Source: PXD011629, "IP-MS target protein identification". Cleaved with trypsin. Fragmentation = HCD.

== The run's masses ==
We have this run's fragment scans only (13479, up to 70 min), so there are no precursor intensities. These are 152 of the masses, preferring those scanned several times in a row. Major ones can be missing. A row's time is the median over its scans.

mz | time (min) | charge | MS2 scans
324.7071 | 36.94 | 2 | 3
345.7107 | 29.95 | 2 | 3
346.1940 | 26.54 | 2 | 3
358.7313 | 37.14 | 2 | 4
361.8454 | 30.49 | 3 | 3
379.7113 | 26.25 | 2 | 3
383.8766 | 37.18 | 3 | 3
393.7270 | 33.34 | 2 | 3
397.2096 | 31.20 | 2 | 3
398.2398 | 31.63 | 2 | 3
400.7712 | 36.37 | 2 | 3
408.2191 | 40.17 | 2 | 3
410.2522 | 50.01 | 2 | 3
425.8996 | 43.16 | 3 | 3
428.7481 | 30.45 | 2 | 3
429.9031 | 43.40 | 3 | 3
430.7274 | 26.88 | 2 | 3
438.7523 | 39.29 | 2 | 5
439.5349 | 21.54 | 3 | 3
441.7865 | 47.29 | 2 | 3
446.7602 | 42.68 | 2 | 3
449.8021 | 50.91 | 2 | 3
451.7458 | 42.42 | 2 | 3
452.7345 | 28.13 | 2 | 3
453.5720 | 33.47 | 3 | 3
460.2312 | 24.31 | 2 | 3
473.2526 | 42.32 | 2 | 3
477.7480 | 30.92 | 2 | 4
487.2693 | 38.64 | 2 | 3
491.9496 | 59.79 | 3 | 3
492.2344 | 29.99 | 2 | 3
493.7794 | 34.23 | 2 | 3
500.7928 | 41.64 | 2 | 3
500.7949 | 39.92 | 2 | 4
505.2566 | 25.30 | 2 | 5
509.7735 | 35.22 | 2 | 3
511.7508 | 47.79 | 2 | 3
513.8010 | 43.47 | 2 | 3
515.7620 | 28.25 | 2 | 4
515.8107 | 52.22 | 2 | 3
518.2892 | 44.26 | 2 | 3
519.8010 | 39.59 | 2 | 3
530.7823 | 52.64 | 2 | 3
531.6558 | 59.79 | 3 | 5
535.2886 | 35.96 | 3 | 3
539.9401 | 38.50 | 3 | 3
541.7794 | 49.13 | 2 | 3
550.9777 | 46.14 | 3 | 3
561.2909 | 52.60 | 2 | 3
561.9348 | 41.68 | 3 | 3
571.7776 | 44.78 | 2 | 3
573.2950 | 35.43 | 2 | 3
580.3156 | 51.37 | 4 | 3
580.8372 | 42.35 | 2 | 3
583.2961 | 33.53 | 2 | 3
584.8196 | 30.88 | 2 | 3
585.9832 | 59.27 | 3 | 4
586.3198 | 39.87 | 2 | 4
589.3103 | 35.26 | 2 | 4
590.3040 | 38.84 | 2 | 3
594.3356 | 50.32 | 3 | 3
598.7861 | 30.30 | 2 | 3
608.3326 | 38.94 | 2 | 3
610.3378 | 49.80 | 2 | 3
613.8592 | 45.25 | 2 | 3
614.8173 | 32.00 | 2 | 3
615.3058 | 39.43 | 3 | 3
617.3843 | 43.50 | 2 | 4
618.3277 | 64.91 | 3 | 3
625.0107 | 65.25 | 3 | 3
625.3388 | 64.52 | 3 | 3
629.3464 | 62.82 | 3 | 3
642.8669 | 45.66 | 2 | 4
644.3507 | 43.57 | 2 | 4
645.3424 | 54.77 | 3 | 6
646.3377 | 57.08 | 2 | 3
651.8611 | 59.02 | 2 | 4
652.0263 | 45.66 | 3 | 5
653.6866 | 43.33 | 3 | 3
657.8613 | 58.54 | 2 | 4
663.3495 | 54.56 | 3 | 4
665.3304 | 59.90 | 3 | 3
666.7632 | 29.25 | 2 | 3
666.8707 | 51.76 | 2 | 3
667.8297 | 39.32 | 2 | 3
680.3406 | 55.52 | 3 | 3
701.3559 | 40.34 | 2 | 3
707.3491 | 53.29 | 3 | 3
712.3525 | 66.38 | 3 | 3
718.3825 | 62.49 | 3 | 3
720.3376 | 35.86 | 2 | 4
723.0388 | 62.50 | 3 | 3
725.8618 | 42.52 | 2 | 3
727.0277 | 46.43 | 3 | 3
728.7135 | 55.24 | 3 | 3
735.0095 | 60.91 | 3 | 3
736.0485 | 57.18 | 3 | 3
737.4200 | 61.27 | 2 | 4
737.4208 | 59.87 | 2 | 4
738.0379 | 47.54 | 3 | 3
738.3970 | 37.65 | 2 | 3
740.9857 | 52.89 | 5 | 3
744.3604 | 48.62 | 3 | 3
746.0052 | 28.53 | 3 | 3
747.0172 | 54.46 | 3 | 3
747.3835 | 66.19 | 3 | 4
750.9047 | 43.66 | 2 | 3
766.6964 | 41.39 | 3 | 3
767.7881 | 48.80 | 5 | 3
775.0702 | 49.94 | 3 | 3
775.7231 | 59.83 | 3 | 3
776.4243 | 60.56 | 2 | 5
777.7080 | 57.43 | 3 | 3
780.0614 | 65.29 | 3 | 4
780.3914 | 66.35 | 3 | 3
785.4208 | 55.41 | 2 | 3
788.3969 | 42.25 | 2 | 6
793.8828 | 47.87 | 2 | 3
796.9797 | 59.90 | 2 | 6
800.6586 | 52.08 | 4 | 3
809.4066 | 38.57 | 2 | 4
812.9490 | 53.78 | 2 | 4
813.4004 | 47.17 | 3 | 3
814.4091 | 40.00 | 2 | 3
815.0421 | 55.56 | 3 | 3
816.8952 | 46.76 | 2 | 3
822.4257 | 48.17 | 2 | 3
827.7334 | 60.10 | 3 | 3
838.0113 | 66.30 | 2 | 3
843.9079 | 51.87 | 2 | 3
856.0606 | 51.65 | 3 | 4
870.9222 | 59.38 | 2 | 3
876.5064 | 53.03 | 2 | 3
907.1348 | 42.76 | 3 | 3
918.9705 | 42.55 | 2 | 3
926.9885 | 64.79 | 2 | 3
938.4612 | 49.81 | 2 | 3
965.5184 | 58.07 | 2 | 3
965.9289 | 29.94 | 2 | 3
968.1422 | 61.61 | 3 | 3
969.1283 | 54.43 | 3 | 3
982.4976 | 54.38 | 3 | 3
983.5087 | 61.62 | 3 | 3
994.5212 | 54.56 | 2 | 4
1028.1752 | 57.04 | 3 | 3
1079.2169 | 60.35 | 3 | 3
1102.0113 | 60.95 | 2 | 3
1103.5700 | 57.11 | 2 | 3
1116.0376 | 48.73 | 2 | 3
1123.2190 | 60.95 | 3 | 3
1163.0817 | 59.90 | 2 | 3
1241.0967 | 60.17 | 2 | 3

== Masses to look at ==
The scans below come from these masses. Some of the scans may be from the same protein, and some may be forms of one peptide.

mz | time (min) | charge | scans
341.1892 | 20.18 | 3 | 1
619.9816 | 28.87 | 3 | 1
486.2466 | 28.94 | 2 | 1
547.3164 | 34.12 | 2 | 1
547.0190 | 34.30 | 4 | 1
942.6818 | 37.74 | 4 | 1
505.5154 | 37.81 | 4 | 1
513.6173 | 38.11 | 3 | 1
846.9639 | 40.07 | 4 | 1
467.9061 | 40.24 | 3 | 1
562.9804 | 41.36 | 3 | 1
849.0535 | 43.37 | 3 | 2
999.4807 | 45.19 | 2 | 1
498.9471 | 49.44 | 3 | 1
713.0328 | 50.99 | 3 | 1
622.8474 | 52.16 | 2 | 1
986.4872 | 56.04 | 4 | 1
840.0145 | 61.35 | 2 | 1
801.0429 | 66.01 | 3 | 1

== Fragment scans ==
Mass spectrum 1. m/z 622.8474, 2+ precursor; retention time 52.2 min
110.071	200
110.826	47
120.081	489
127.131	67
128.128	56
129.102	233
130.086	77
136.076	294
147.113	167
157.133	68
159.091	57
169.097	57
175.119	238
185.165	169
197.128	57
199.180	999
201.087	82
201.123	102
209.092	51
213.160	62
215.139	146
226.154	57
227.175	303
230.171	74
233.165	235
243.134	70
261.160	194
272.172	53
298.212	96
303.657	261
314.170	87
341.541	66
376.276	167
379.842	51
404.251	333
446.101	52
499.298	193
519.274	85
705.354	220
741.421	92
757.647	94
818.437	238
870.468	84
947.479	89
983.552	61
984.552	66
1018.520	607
Assigned peaks: 147.113 (y1 +K) | 404.251 (y4 +SGI) | 519.274 (y5 +D) | 705.354 (y6 +W) | 818.437 (y7 +L) | 947.479 (y8 +E) | 1018.520 (y9 +A) | 227.175 (b2 +LI) | 298.212 (b3 +A) | 129.102 (y1-H2O) | 130.086 (y1-NH3) | 199.180 (a2) | 201.087 (int AE) | 215.139 (int EL-CO) | 243.134 (int EL) | 314.170 (int IAE) | 159.091 (immonium W)
Likeliest peptide: LIAELWDSGIK
Certainty: 0.99
Source protein: Histidine--tRNA ligase, mitochondrial (HARS2, P49590, Homo sapiens)

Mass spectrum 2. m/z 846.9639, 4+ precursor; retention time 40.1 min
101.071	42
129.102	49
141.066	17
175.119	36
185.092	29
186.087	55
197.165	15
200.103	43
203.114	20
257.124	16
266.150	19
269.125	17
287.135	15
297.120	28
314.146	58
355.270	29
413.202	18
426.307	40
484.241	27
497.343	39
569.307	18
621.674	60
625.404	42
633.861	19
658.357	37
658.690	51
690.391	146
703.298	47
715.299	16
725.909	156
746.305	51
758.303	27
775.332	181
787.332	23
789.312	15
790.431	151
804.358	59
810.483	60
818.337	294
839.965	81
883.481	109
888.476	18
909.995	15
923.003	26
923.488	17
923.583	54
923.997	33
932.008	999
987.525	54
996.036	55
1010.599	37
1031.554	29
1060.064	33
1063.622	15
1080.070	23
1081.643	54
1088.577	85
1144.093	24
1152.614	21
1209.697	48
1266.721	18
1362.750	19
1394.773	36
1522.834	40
Assigned peaks: 175.119 (y1 +R) | 690.391 (y13(2+)) | 725.909 (y14(2+) +A) | 839.965 (y16(2+) +VE) | 883.481 (y17(2+) +S) | 932.008 (y18(2+) +P) | 621.674 (y18(3+)) | 996.036 (y19(2+) +Q) | 1031.554 (y20(2+) +A) | 1060.064 (y21(2+) +G) | 1088.577 (y22(2+) +G) | 1152.614 (y23(2+) +Q) | 355.270 (b3 +KIL) | 426.307 (b4 +A) | 497.343 (b5 +A) | 625.404 (b6 +Q) | 810.483 (b8 +GQ) | 1010.599 (b10 +LS) | 1081.643 (b11 +A) | 1209.697 (b12 +Q) | 1266.721 (b13 +G) | 633.861 (b13(2+)) | 1394.773 (b15 +GA) | 1522.834 (b16 +Q) | 1362.750 (y13-NH3) | 923.003 (y18-H2O(2+)) | 923.488 (y18-NH3(2+)) | 987.525 (y19-NH3(2+)) | 1080.070 (y22-NH3(2+)) | 1144.093 (y23-NH3(2+)) | 1063.622 (b11-H2O) | 185.092 (int PS) | 186.087 (int QG) | 200.103 (int AQ) | 257.124 (int AQG) | 269.125 (int SAQ-H2O) | 287.135 (int SAQ) | 314.146 (int QGQ) | 413.202 (int PSVE) | 484.241 (int PSVEA) | 101.071 (immonium Q) | 923.997 (y18-NH3(2+) M+1)
Likeliest peptide: KILAAQGQLSAQGGAQPSVEAPAAPRPTATQLTR
Certainty: 0.98
Source protein: Mitochondrial glutamate carrier 1 (SLC25A22, Q9H936, Homo sapiens)

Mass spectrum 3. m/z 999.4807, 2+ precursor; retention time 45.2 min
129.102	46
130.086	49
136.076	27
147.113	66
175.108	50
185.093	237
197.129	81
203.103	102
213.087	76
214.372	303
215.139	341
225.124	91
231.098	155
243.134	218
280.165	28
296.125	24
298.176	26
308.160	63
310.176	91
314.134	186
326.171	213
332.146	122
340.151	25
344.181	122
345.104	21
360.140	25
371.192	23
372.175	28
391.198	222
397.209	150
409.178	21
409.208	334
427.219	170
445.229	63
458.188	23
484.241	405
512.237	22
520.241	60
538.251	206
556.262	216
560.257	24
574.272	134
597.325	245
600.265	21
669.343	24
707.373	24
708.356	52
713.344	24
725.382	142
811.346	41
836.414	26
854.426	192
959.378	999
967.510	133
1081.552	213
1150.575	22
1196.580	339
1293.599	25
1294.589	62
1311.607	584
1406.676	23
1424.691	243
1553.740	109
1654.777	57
Assigned peaks: -
Likeliest peptide: not identified
Seems to contain ions of: ELTTEIDNNIEQISSYK, 2+, precursor 998.99. Ions: 147.113 (y1) | 243.134 (b2) | 310.176 (y2) | 344.181 (b3) | 397.209 (y3) | 445.229 (b4) | 484.241 (y4) | 574.272 (b5) | 597.325 (y5) | 725.382 (y6) | 854.426 (y7) | 967.510 (y8) | 1081.552 (y9)

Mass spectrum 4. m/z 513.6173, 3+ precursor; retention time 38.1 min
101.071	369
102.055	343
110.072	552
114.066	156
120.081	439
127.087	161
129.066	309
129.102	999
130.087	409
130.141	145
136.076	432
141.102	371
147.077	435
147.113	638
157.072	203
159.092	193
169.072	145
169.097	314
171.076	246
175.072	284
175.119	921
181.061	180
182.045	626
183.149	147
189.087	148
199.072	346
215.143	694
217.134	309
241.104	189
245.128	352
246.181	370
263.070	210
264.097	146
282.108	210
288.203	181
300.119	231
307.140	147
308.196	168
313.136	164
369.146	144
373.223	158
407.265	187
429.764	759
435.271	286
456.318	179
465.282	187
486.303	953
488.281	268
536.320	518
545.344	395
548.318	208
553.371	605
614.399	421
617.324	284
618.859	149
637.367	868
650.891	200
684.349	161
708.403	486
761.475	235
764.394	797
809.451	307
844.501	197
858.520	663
Assigned peaks: 147.113 (y1 +K) | 246.181 (y2 +V) | 456.318 (y4 +PL) | 553.371 (y5 +P) | 545.344 (y10(2+)) | 618.859 (y11(2+) +M[Oxidation]) | 175.072 (b2 +SS) | 129.102 (y1-H2O) | 130.087 (y1-NH3) | 147.077 (a2) | 101.071 (immonium Q)
Likeliest peptide: SSQM[Oxidation]PRPSVPPLVK
Certainty: 0.99
Source protein: Nucleoporin NDC1 (NDC1, Q9BTX1, Homo sapiens)

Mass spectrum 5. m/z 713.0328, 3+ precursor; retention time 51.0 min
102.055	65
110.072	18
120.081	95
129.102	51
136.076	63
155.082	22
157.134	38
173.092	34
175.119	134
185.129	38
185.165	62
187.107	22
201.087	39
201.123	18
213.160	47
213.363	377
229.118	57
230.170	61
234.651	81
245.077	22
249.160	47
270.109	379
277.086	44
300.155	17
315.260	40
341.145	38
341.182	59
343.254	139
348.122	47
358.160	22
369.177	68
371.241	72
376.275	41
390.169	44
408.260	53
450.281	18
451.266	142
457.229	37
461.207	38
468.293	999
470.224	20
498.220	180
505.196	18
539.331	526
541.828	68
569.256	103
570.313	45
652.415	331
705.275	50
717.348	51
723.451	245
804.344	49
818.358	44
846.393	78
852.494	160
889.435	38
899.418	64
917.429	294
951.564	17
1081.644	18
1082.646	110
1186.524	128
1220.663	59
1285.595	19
Assigned peaks: 175.119 (y1 +R) | 371.241 (y3 +PV) | 468.293 (y4 +P) | 234.651 (y4(2+)) | 539.331 (y5 +A) | 652.415 (y6 +L) | 723.451 (y7 +A) | 852.494 (y8 +E) | 951.564 (y9 +V) | 1220.663 (y12 +PGD) | 213.160 (b2 +LV) | 457.229 (b4 +DE) | 570.313 (b5 +L) | 717.348 (b6 +M[Oxidation]) | 846.393 (b7 +E) | 917.429 (b8 +A) | 1186.524 (b11 +PGD) | 1285.595 (b12 +V) | 450.281 (y4-H2O) | 451.266 (y4-NH3) | 899.418 (b8-H2O) | 185.165 (a2) | 889.435 (a8) | 155.082 (int PG) | 157.134 (int AL-CO) | 173.092 (int EA-CO) | 185.129 (int AL) | 201.087 (int EA) | 201.123 (int VE-CO) | 229.118 (int VE) | 245.077 (int DE) | 270.109 (int PGD) | 277.086 (int M[Oxidation]E) | 300.155 (int VEA) | 341.145 (int APGD) | 348.122 (int M[Oxidation]EA) | 358.160 (int DEL) | 369.177 (int PGDV) | 390.169 (int ELM[Oxidation]) | 461.207 (int LM[Oxidation]EA) | 498.220 (int PGDVE) | 505.196 (int DELM[Oxidation]) | 569.256 (int PGDVEA) | 102.055 (immonium E)
Likeliest peptide: LVDELM[Oxidation]EAPGDVEALAPPVR
Certainty: 0.99
Source protein: Adhesion G protein-coupled receptor E5 (ADGRE5, P48960, Homo sapiens)

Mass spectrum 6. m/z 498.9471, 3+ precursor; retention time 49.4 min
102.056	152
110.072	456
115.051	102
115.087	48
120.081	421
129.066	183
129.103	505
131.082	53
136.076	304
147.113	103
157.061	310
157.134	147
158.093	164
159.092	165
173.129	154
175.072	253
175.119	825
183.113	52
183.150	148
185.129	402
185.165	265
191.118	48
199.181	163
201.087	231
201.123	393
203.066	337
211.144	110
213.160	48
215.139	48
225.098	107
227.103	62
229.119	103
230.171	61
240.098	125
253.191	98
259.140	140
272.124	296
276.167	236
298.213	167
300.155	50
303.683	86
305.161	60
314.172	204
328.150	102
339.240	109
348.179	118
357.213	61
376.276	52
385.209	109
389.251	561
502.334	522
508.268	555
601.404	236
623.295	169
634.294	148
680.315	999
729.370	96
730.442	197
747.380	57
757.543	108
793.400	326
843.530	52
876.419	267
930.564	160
Assigned peaks: 175.119 (y1 +R) | 276.167 (y2 +T) | 389.251 (y3 +I) | 502.334 (y4 +L) | 601.404 (y5 +V) | 730.442 (y6 +E) | 843.530 (y7 +L) | 930.564 (y8 +S) | 158.093 (y1-NH3) | 259.140 (y2-NH3) | 357.213 (y6-NH3(2+)) | 240.098 (b2-H2O) | 634.294 (b6-H2O) | 747.380 (b7-H2O) | 876.419 (b8-H2O) | 102.056 (a1) | 110.072 (immonium H)
Likeliest peptide: EQGIHSLEVLITR
Certainty: 0.99
Source protein: a variant or close relative of Mitochondrial disaggregase (CLPB, Q9H078, Homo sapiens)

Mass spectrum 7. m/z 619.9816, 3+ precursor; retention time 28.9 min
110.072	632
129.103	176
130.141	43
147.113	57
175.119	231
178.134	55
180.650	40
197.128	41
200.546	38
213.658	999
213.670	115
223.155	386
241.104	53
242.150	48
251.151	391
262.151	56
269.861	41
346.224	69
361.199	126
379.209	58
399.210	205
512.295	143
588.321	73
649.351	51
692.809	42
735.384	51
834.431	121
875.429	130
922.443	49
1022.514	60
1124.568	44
Assigned peaks: 175.119 (y1 +R) | 262.151 (y2 +S) | 399.210 (y3 +H) | 512.295 (y4 +I) | 649.351 (y5 +H) | 834.431 (y7 +AN) | 1022.514 (y9 +ST) | 251.151 (b2 +HL) | 379.209 (b3 +Q) | 735.384 (b6 +LNE) | 361.199 (b3-H2O) | 588.321 (b5-H2O) | 223.155 (a2) | 242.150 (int LQ) | 110.072 (immonium H)
Likeliest peptide: HLQLNETSTANHIHSR
Certainty: 0.99
Source protein: Transmembrane protein 41A (TMEM41A, Q96HV5, Homo sapiens)

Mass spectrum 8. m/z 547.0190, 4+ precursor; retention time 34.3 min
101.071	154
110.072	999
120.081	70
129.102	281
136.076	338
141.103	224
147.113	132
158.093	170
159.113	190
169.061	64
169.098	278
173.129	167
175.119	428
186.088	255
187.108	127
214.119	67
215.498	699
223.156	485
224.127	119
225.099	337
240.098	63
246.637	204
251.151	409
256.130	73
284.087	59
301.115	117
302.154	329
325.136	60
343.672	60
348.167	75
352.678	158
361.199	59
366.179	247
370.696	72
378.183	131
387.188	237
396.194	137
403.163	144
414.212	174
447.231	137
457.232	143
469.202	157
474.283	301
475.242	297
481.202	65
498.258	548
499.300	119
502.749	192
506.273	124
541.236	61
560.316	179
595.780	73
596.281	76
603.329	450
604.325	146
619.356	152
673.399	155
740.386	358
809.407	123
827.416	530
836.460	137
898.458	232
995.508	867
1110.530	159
Assigned peaks: 175.119 (y1 +R) | 361.199 (y2 +W) | 474.283 (y3 +I) | 603.329 (y4 +E) | 740.386 (y5 +H) | 370.696 (y5(2+)) | 827.416 (y6 +S) | 414.212 (y6(2+)) | 898.458 (y7 +A) | 995.508 (y8 +P) | 498.258 (y8(2+)) | 1110.530 (y9 +D) | 251.151 (b2 +HI) | 475.242 (b4 +SH) | 302.154 (b5(2+) +Q) | 352.678 (b6(2+) +T) | 396.194 (b7(2+) +S) | 502.749 (b9(2+) +VN) | 595.780 (b11(2+) +AD) | 158.093 (y1-NH3) | 809.407 (y6-H2O) | 457.232 (b4-H2O) | 343.672 (b6-H2O(2+)) | 387.188 (b7-H2O(2+)) | 223.156 (a2) | 141.103 (int PA-CO) | 159.113 (int SV-CO) | 169.098 (int PA) | 186.088 (int NA) | 187.108 (int SV) | 214.119 (int VN) | 225.099 (int SH) | 256.130 (int PAS) | 301.115 (int NAD) | 101.071 (immonium Q) | 110.072 (immonium H) | 596.281 (b11(2+) M+1)
Likeliest peptide: HISHQTSVNADPASHEIWR
Certainty: 0.99
Source protein: Sphingomyelin phosphodiesterase 4 (SMPD4, Q9NXE4, Homo sapiens)

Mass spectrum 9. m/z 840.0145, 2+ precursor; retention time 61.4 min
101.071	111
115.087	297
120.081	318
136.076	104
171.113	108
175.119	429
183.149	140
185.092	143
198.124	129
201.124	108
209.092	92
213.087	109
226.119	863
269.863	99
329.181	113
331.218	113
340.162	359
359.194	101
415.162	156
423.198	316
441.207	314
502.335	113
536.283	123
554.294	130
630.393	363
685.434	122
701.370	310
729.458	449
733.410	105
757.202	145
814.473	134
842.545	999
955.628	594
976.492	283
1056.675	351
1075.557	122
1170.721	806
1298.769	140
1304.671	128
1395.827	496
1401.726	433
Assigned peaks: 175.119 (y1 +R) | 502.335 (y4 +TLL) | 630.393 (y5 +Q) | 729.458 (y6 +V) | 842.545 (y7 +L) | 955.628 (y8 +I) | 1056.675 (y9 +T) | 1170.721 (y10 +N) | 1298.769 (y11 +Q) | 1395.827 (y12 +P) | 171.113 (b2 +LG) | 198.124 (int PQ-CO) | 226.119 (int PQ) | 329.181 (int NTI) | 340.162 (int PQN) | 441.207 (int PQNT) | 554.294 (int PQNTI) | 101.071 (immonium Q)
Likeliest peptide: LGIPQNTILVQTLLR
Certainty: 0.99
Source protein: FAST kinase domain-containing protein 2, mitochondrial (FASTKD2, Q9NYY8, Homo sapiens)

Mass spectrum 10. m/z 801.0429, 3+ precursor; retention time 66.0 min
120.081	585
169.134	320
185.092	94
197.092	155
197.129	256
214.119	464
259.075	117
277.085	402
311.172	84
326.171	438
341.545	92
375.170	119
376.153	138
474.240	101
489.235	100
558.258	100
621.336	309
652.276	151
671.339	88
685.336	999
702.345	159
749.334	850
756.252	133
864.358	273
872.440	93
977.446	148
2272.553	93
Assigned peaks: 652.276 (y6) | 749.334 (y7 +P) | 375.170 (y7(2+)) | 864.358 (y8 +D) | 977.446 (y9 +L) | 214.119 (b2 +VN) | 311.172 (b3 +P) | 702.345 (b6 +VEY) | 197.092 (b2-NH3) | 169.134 (int PV-CO) | 197.129 (int PV) | 259.075 (int M[Oxidation]E-H2O) | 277.085 (int M[Oxidation]E) | 326.171 (int PVE) | 376.153 (int VM[Oxidation]E) | 489.235 (int PVEY) | 120.081 (immonium F)
Likeliest peptide: VNPVEYSIVM[Oxidation]EFLDPGGPM[Dioxidation]MK
Certainty: 0.20
Alternative assignments: VNPVEYSIVM[Oxidation]EFLDPGGPMM[Dioxidation]K (confidence 0.20)
Localization is not certain.
Source protein: Sphingomyelin phosphodiesterase 4 (SMPD4, Q9NXE4, Homo sapiens), if the peptide is right

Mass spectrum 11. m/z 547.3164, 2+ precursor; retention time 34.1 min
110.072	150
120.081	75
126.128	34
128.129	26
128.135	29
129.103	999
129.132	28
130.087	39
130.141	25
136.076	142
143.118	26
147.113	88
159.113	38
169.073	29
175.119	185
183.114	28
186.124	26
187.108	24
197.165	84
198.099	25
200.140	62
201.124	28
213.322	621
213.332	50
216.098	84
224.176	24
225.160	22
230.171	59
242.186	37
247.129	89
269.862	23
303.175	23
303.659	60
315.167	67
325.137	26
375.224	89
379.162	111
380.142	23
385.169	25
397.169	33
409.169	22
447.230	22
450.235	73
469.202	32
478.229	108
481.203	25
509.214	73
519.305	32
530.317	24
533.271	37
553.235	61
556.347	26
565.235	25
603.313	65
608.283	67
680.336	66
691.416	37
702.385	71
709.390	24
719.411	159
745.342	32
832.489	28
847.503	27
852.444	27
Assigned peaks: 247.129 (y2 +ID) | 375.224 (y3 +K) | 852.444 (y7) | 242.186 (b2 +KI) | 719.411 (b6) | 847.503 (b7 +K) | 224.176 (b2-H2O) | 225.160 (b2-NH3) | 603.313 (b5-NH3) | 702.385 (b6-NH3) | 691.416 (a6) | 136.076 (immonium Y)
Likeliest peptide: KIYTNVKID
Certainty: 0.90
Source protein: Transmembrane 9 superfamily member 3 (TM9SF3, Q9HD45, Homo sapiens)

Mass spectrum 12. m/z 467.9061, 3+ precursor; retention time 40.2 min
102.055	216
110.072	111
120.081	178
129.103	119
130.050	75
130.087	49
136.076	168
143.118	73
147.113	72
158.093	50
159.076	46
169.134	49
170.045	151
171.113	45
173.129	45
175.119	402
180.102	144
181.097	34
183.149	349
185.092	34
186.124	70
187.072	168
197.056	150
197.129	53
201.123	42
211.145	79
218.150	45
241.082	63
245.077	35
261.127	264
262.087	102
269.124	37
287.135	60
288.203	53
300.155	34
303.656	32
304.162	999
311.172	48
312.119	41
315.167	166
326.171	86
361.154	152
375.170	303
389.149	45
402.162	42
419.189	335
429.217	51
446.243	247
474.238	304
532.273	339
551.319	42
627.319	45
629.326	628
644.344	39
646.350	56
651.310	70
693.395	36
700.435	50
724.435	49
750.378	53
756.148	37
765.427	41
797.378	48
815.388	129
Assigned peaks: 175.119 (y1 +R) | 304.162 (y2 +E) | 419.189 (y3 +D) | 532.273 (y4 +I) | 629.326 (y5 +P) | 315.167 (y5(2+)) | 815.388 (y7 +GE) | 261.127 (b2 +IM[Oxidation]) | 375.170 (b3 +N) | 474.238 (b4 +V) | 644.344 (b6 +IG) | 158.093 (y1-NH3) | 287.135 (y2-NH3) | 402.162 (y3-NH3) | 797.378 (y7-H2O) | 197.129 (b2-CH4SO) | 311.172 (b3-CH4SO) | 627.319 (b6-NH3) | 446.243 (a4) | 143.118 (int IG-CO) | 159.076 (int GE-CO) | 171.113 (int IG) | 183.149 (int PI-CO) | 187.072 (int GE) | 211.145 (int PI) | 245.077 (int DE) | 262.087 (int M[Oxidation]N) | 300.155 (int IGE) | 326.171 (int PID) | 361.154 (int M[Oxidation]NV) | 102.055 (immonium E)
Likeliest peptide: IM[Oxidation]NVIGEPIDER
Certainty: 0.99
Source protein: ATP synthase F(1) complex subunit beta, mitochondrial (ATP5F1B, P06576, Homo sapiens)

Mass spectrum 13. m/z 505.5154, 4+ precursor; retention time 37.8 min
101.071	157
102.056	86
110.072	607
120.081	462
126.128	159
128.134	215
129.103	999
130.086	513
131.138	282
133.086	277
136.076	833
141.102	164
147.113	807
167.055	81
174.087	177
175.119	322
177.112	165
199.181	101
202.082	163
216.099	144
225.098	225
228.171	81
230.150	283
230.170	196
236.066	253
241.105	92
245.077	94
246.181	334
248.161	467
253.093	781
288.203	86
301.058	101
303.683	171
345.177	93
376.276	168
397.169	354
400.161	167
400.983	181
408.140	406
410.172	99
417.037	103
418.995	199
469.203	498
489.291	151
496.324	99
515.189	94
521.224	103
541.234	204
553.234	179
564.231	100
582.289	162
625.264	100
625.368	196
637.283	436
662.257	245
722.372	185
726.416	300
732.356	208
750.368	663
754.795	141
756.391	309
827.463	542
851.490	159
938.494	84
Assigned peaks: 147.113 (y1 +K) | 246.181 (y2 +V) | 496.324 (y4 +HI) | 625.368 (y5 +E) | 726.416 (y6 +T) | 827.463 (y7 +T) | 230.150 (b2 +TK) | 345.177 (b3 +D) | 637.283 (b5 +EY) | 750.368 (b6 +L) | 129.103 (y1-H2O) | 130.086 (y1-NH3) | 228.171 (y2-H2O) | 938.494 (y8-NH3) | 732.356 (b6-H2O) | 722.372 (a6) | 408.140 (int DEY) | 469.203 (int TTEH) | 521.224 (int DEYL) | 101.071 (immonium Q) | 102.056 (immonium E) | 110.072 (immonium H) | 136.076 (immonium Y)
Likeliest peptide: TKDEYLINSQTTEHIVK
Certainty: 0.99
Source protein: Isoleucine--tRNA ligase, mitochondrial (IARS2, Q9NSE4, Homo sapiens)

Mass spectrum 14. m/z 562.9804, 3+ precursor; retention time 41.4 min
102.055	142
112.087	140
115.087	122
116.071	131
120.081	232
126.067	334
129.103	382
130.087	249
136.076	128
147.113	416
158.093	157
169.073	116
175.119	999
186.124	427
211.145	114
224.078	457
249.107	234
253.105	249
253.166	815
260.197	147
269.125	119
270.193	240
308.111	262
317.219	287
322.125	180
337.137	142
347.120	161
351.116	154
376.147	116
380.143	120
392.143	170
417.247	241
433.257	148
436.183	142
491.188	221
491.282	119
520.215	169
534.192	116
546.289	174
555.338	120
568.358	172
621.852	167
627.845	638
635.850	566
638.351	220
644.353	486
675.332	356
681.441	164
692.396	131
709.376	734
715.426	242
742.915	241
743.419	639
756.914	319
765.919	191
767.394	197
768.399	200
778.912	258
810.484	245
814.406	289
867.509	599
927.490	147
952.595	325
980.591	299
Assigned peaks: 175.119 (y1 +R) | 417.247 (y3 +LE) | 546.289 (y4 +E) | 675.332 (y5 +E) | 709.376 (y11(2+)) | 765.919 (y12(2+) +I) | 270.193 (b2 +RI) | 635.850 (b10(2+)) | 692.396 (b11(2+) +L) | 756.914 (b12(2+) +E) | 158.093 (y1-NH3) | 253.166 (b2-NH3) | 102.055 (immonium E) | 112.087 (immonium R-NH3)
Likeliest peptide: RIMEKQLLEELER
Certainty: 0.98
Source protein: Arginine and glutamate-rich protein 1 (ARGLU1, Q9NWB6, Homo sapiens) (or a close relative)
Likely interfering peptide: NVQAEEM[Oxidation]VEFSSGLK, 3+, precursor 561.93. Ions: 147.113 (y1) | 260.197 (y2) | 317.219 (y3) | 491.282 (y5) | 638.351 (y6) | 767.394 (y7)

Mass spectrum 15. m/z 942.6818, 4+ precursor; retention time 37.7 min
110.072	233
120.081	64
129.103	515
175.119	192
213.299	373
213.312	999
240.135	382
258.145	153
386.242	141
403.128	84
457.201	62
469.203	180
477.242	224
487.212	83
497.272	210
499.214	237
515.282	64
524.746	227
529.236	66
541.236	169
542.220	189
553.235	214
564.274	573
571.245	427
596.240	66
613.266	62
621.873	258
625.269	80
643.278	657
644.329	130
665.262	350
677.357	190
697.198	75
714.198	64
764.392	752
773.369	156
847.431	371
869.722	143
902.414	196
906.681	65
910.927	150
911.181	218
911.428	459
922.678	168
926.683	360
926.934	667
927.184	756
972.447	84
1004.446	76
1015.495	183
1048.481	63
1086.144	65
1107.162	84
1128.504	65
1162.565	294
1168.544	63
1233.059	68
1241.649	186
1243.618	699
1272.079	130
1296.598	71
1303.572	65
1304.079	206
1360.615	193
Assigned peaks: 175.119 (y1 +R) | 477.242 (y5) | 564.274 (y6 +S) | 677.357 (y7 +I) | 764.392 (y8 +S) | 911.428 (y9 +M[Oxidation]) | 1048.481 (y10 +H) | 524.746 (y10(2+)) | 1004.446 (y18(2+)) | 1303.572 (y23(2+)) | 258.145 (b2 +KE) | 386.242 (b3 +K) | 515.282 (b4 +E) | 644.329 (b5 +E) | 773.369 (b6 +E) | 902.414 (b7 +E) | 1015.495 (b8 +L) | 1162.565 (b9 +F) | 1360.615 (b22(2+)) | 847.431 (y9-CH4SO) | 972.447 (y18-CH4SO(2+)) | 240.135 (b2-H2O) | 497.272 (b4-H2O) | 926.683 (prec-CH4SO(4+)) | 110.072 (immonium H) | 120.081 (immonium F) | 926.934 (prec-CH4SO(4+) M+1) | 927.184 (prec-CH4SO(4+) M+2)
Likeliest peptide: KEKEEEELFPESERPEM[Oxidation]LSEQEHM[Oxidation]SISGSSAR
Certainty: 0.99
Source protein: Poly(U)-binding-splicing factor PUF60 (PUF60, Q9UHX1, Homo sapiens)

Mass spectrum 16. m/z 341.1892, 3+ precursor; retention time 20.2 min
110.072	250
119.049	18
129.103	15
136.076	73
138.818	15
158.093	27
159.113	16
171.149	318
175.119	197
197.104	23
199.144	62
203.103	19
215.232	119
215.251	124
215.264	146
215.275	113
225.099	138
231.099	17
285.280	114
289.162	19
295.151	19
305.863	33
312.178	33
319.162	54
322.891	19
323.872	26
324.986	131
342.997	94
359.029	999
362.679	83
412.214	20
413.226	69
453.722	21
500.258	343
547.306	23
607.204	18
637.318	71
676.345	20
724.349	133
Assigned peaks: 175.119 (y1 +R) | 312.178 (y2 +H) | 413.226 (y3 +T) | 500.258 (y4 +S) | 637.318 (y5 +H) | 319.162 (y5(2+)) | 724.349 (y6 +S) | 362.679 (y6(2+)) | 412.214 (y7(2+) +V) | 199.144 (b2 +VV) | 158.093 (y1-NH3) | 295.151 (y2-NH3) | 171.149 (a2) | 197.104 (int SH-CO) | 225.099 (int SH) | 110.072 (immonium H)
Likeliest peptide: VVVSHSTHR
Certainty: 0.99
Source protein: Eukaryotic translation initiation factor 3 subunit M (EIF3M, Q7L2H7, Homo sapiens)

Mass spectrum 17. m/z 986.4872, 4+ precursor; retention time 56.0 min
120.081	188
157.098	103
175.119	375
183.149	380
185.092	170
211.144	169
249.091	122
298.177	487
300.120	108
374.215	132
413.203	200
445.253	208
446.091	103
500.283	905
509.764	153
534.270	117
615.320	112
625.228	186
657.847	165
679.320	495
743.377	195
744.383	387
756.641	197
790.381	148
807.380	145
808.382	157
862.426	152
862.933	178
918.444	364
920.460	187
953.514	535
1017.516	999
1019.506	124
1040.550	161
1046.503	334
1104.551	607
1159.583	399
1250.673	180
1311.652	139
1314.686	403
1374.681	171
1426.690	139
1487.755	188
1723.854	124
Assigned peaks: 175.119 (y1 +R) | 374.215 (y3 +AQ) | 445.253 (y4 +A) | 679.320 (y6 +SM[Oxidation]) | 807.380 (y7 +Q) | 920.460 (y8 +L) | 1017.516 (y9 +P) | 1104.551 (y10 +S) | 1314.686 (y12 +PL) | 657.847 (y12(2+)) | 615.320 (y6-CH4SO) | 743.377 (y7-CH4SO) | 953.514 (y9-CH4SO) | 1040.550 (y10-CH4SO) | 534.270 (b5-NH3) | 790.381 (b7-NH3) | 918.444 (b8-NH3) | 1046.503 (b9-NH3) | 1159.583 (b10-NH3) | 1374.681 (b12-NH3) | 1487.755 (b13-NH3) | 744.383 (b13-NH3(2+)) | 157.098 (int SP-CO) | 183.149 (int PL-CO) | 185.092 (int SP) | 211.144 (int PL) | 249.091 (int TM[Oxidation]) | 298.177 (int PLS) | 413.203 (int DPLS) | 120.081 (immonium F)
Likeliest peptide: QTIAHQQQQLTNLQMAAVTM[Oxidation]GFGDPLSPLQSM[Oxidation]AAQR
Certainty: 0.45
Alternative assignments: QTIAHQQQQLTNLQM[Oxidation]AAVTMGFGDPLSPLQSM[Oxidation]AAQR (confidence 0.45)
Localization is not certain.
Source protein: Poly(U)-binding-splicing factor PUF60 (PUF60, Q9UHX1, Homo sapiens)

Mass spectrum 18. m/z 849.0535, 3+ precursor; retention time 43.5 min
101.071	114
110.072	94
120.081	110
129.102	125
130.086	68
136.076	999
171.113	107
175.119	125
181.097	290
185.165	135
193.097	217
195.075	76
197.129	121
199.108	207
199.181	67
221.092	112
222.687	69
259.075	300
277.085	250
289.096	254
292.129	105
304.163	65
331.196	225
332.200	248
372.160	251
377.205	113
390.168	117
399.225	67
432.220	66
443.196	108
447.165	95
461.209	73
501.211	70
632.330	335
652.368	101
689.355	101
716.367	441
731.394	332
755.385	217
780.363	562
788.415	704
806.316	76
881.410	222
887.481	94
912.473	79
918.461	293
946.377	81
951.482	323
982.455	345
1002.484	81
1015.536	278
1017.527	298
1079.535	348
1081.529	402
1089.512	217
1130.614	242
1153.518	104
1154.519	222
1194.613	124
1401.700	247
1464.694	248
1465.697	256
Assigned peaks: 780.363 (y6) | 881.410 (y7 +T) | 982.455 (y8 +T) | 1081.529 (y9 +V) | 1194.613 (y10 +I) | 277.085 (b2 +EM[Oxidation]) | 390.168 (b3 +L) | 461.209 (b4 +A) | 806.316 (b8) | 129.102 (y1-H2O) | 130.086 (y1-NH3) | 259.075 (b2-H2O) | 372.160 (b3-H2O) | 443.196 (b4-H2O) | 946.377 (b10-H2O) | 289.096 (int AGC[Carbamidomethyl]) | 399.225 (int VTTP) | 447.165 (int GTC[Carbamidomethyl]Q) | 101.071 (immonium Q)
Likeliest peptide: EM[Oxidation]LAGC[Carbamidomethyl]GAGTC[Carbamidomethyl]QVIVTTPM[Dioxidation]EMLK
Certainty: 0.20
Alternative assignments: EM[Oxidation]LAGC[Carbamidomethyl]GAGTC[Carbamidomethyl]QVIVTTPMEM[Dioxidation]LK (confidence 0.15)
Localization is not certain.
Source protein: Mitochondrial glutamate carrier 1 (SLC25A22, Q9H936, Homo sapiens), if the peptide is right

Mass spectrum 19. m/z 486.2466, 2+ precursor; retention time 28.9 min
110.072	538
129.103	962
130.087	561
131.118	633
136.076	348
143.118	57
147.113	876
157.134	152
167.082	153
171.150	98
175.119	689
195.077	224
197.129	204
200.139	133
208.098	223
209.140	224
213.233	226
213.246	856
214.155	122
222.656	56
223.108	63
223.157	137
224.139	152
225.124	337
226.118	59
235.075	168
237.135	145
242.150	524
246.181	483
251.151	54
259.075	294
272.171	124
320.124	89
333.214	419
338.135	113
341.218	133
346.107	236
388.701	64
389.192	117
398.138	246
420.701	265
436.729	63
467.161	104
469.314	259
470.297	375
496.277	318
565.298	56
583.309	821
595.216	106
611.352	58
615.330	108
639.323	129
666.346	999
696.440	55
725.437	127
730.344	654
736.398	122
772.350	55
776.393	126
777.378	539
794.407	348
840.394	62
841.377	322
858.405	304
Assigned peaks: 147.113 (y1 +K) | 246.181 (y2 +V) | 333.214 (y3 +S) | 496.277 (y4 +Y) | 583.309 (y5 +S) | 730.344 (y6 +M[Oxidation]) | 858.405 (y7 +Q) | 242.150 (b2 +IQ) | 129.103 (y1-H2O) | 130.087 (y1-NH3) | 565.298 (y5-H2O) | 666.346 (y6-CH4SO) | 794.407 (y7-CH4SO) | 840.394 (y7-H2O) | 841.377 (y7-NH3) | 420.701 (y7-H2O(2+)) | 224.139 (b2-H2O) | 225.124 (b2-NH3) | 214.155 (a2) | 320.124 (int SYS-H2O) | 338.135 (int SYS) | 398.138 (int M[Oxidation]SY) | 136.076 (immonium Y)
Likeliest peptide: IQM[Oxidation]SYSVK
Certainty: 0.99
Source protein: Transmembrane 9 superfamily member 3 (TM9SF3, Q9HD45, Homo sapiens)

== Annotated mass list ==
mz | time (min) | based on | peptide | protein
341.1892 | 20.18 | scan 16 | VVVSHSTHR | EIF3M
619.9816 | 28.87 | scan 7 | HLQLNETSTANHIHSR | TMEM41A
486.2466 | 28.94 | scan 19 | IQM[Oxidation]SYSVK | TM9SF3
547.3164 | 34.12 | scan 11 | KIYTNVKID | TM9SF3
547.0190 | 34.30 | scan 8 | HISHQTSVNADPASHEIWR | SMPD4
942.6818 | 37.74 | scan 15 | KEKEEEELFPESERPEM[Oxidation]LSEQEHM[Oxidation]SISGSSAR | PUF60
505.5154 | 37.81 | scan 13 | TKDEYLINSQTTEHIVK | IARS2
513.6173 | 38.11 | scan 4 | SSQM[Oxidation]PRPSVPPLVK | NDC1
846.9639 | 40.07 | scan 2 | KILAAQGQLSAQGGAQPSVEAPAAPRPTATQLTR | SLC25A22
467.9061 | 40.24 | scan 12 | IM[Oxidation]NVIGEPIDER | ATP5F1B
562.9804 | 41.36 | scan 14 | RIMEKQLLEELER | ARGLU1 (or a close relative)
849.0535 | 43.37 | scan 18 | EM[Oxidation]LAGC[Carbamidomethyl]GAGTC[Carbamidomethyl]QVIVTTPM[Dioxidation]EMLK (only a guess) | SLC25A22, if the peptide is right
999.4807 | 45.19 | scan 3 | unknown | -
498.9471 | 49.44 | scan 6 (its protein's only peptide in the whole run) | EQGIHSLEVLITR | a variant or close relative of CLPB (rests on one peptide)
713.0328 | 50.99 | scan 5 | LVDELM[Oxidation]EAPGDVEALAPPVR | ADGRE5
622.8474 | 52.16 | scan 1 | LIAELWDSGIK | HARS2
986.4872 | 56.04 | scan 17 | QTIAHQQQQLTNLQMAAVTM[Oxidation]GFGDPLSPLQSM[Oxidation]AAQR (site uncertain) | PUF60
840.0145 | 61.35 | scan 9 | LGIPQNTILVQTLLR | FASTKD2
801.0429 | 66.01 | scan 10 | VNPVEYSIVM[Oxidation]EFLDPGGPM[Dioxidation]MK (only a guess) | SMPD4, if the peptide is right

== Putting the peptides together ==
- Scans 11 and 19: 2 peptides of Transmembrane 9 superfamily member 3 (TM9SF3, Q9HD45, Homo sapiens). These scans cover residues 189-196 and 581-589 of its 589 residues.
- Scans 15 and 17: 2 peptides of Poly(U)-binding-splicing factor PUF60 (PUF60, Q9UHX1, Homo sapiens). These scans cover residues 86-121 and 417-448 of its 559 residues.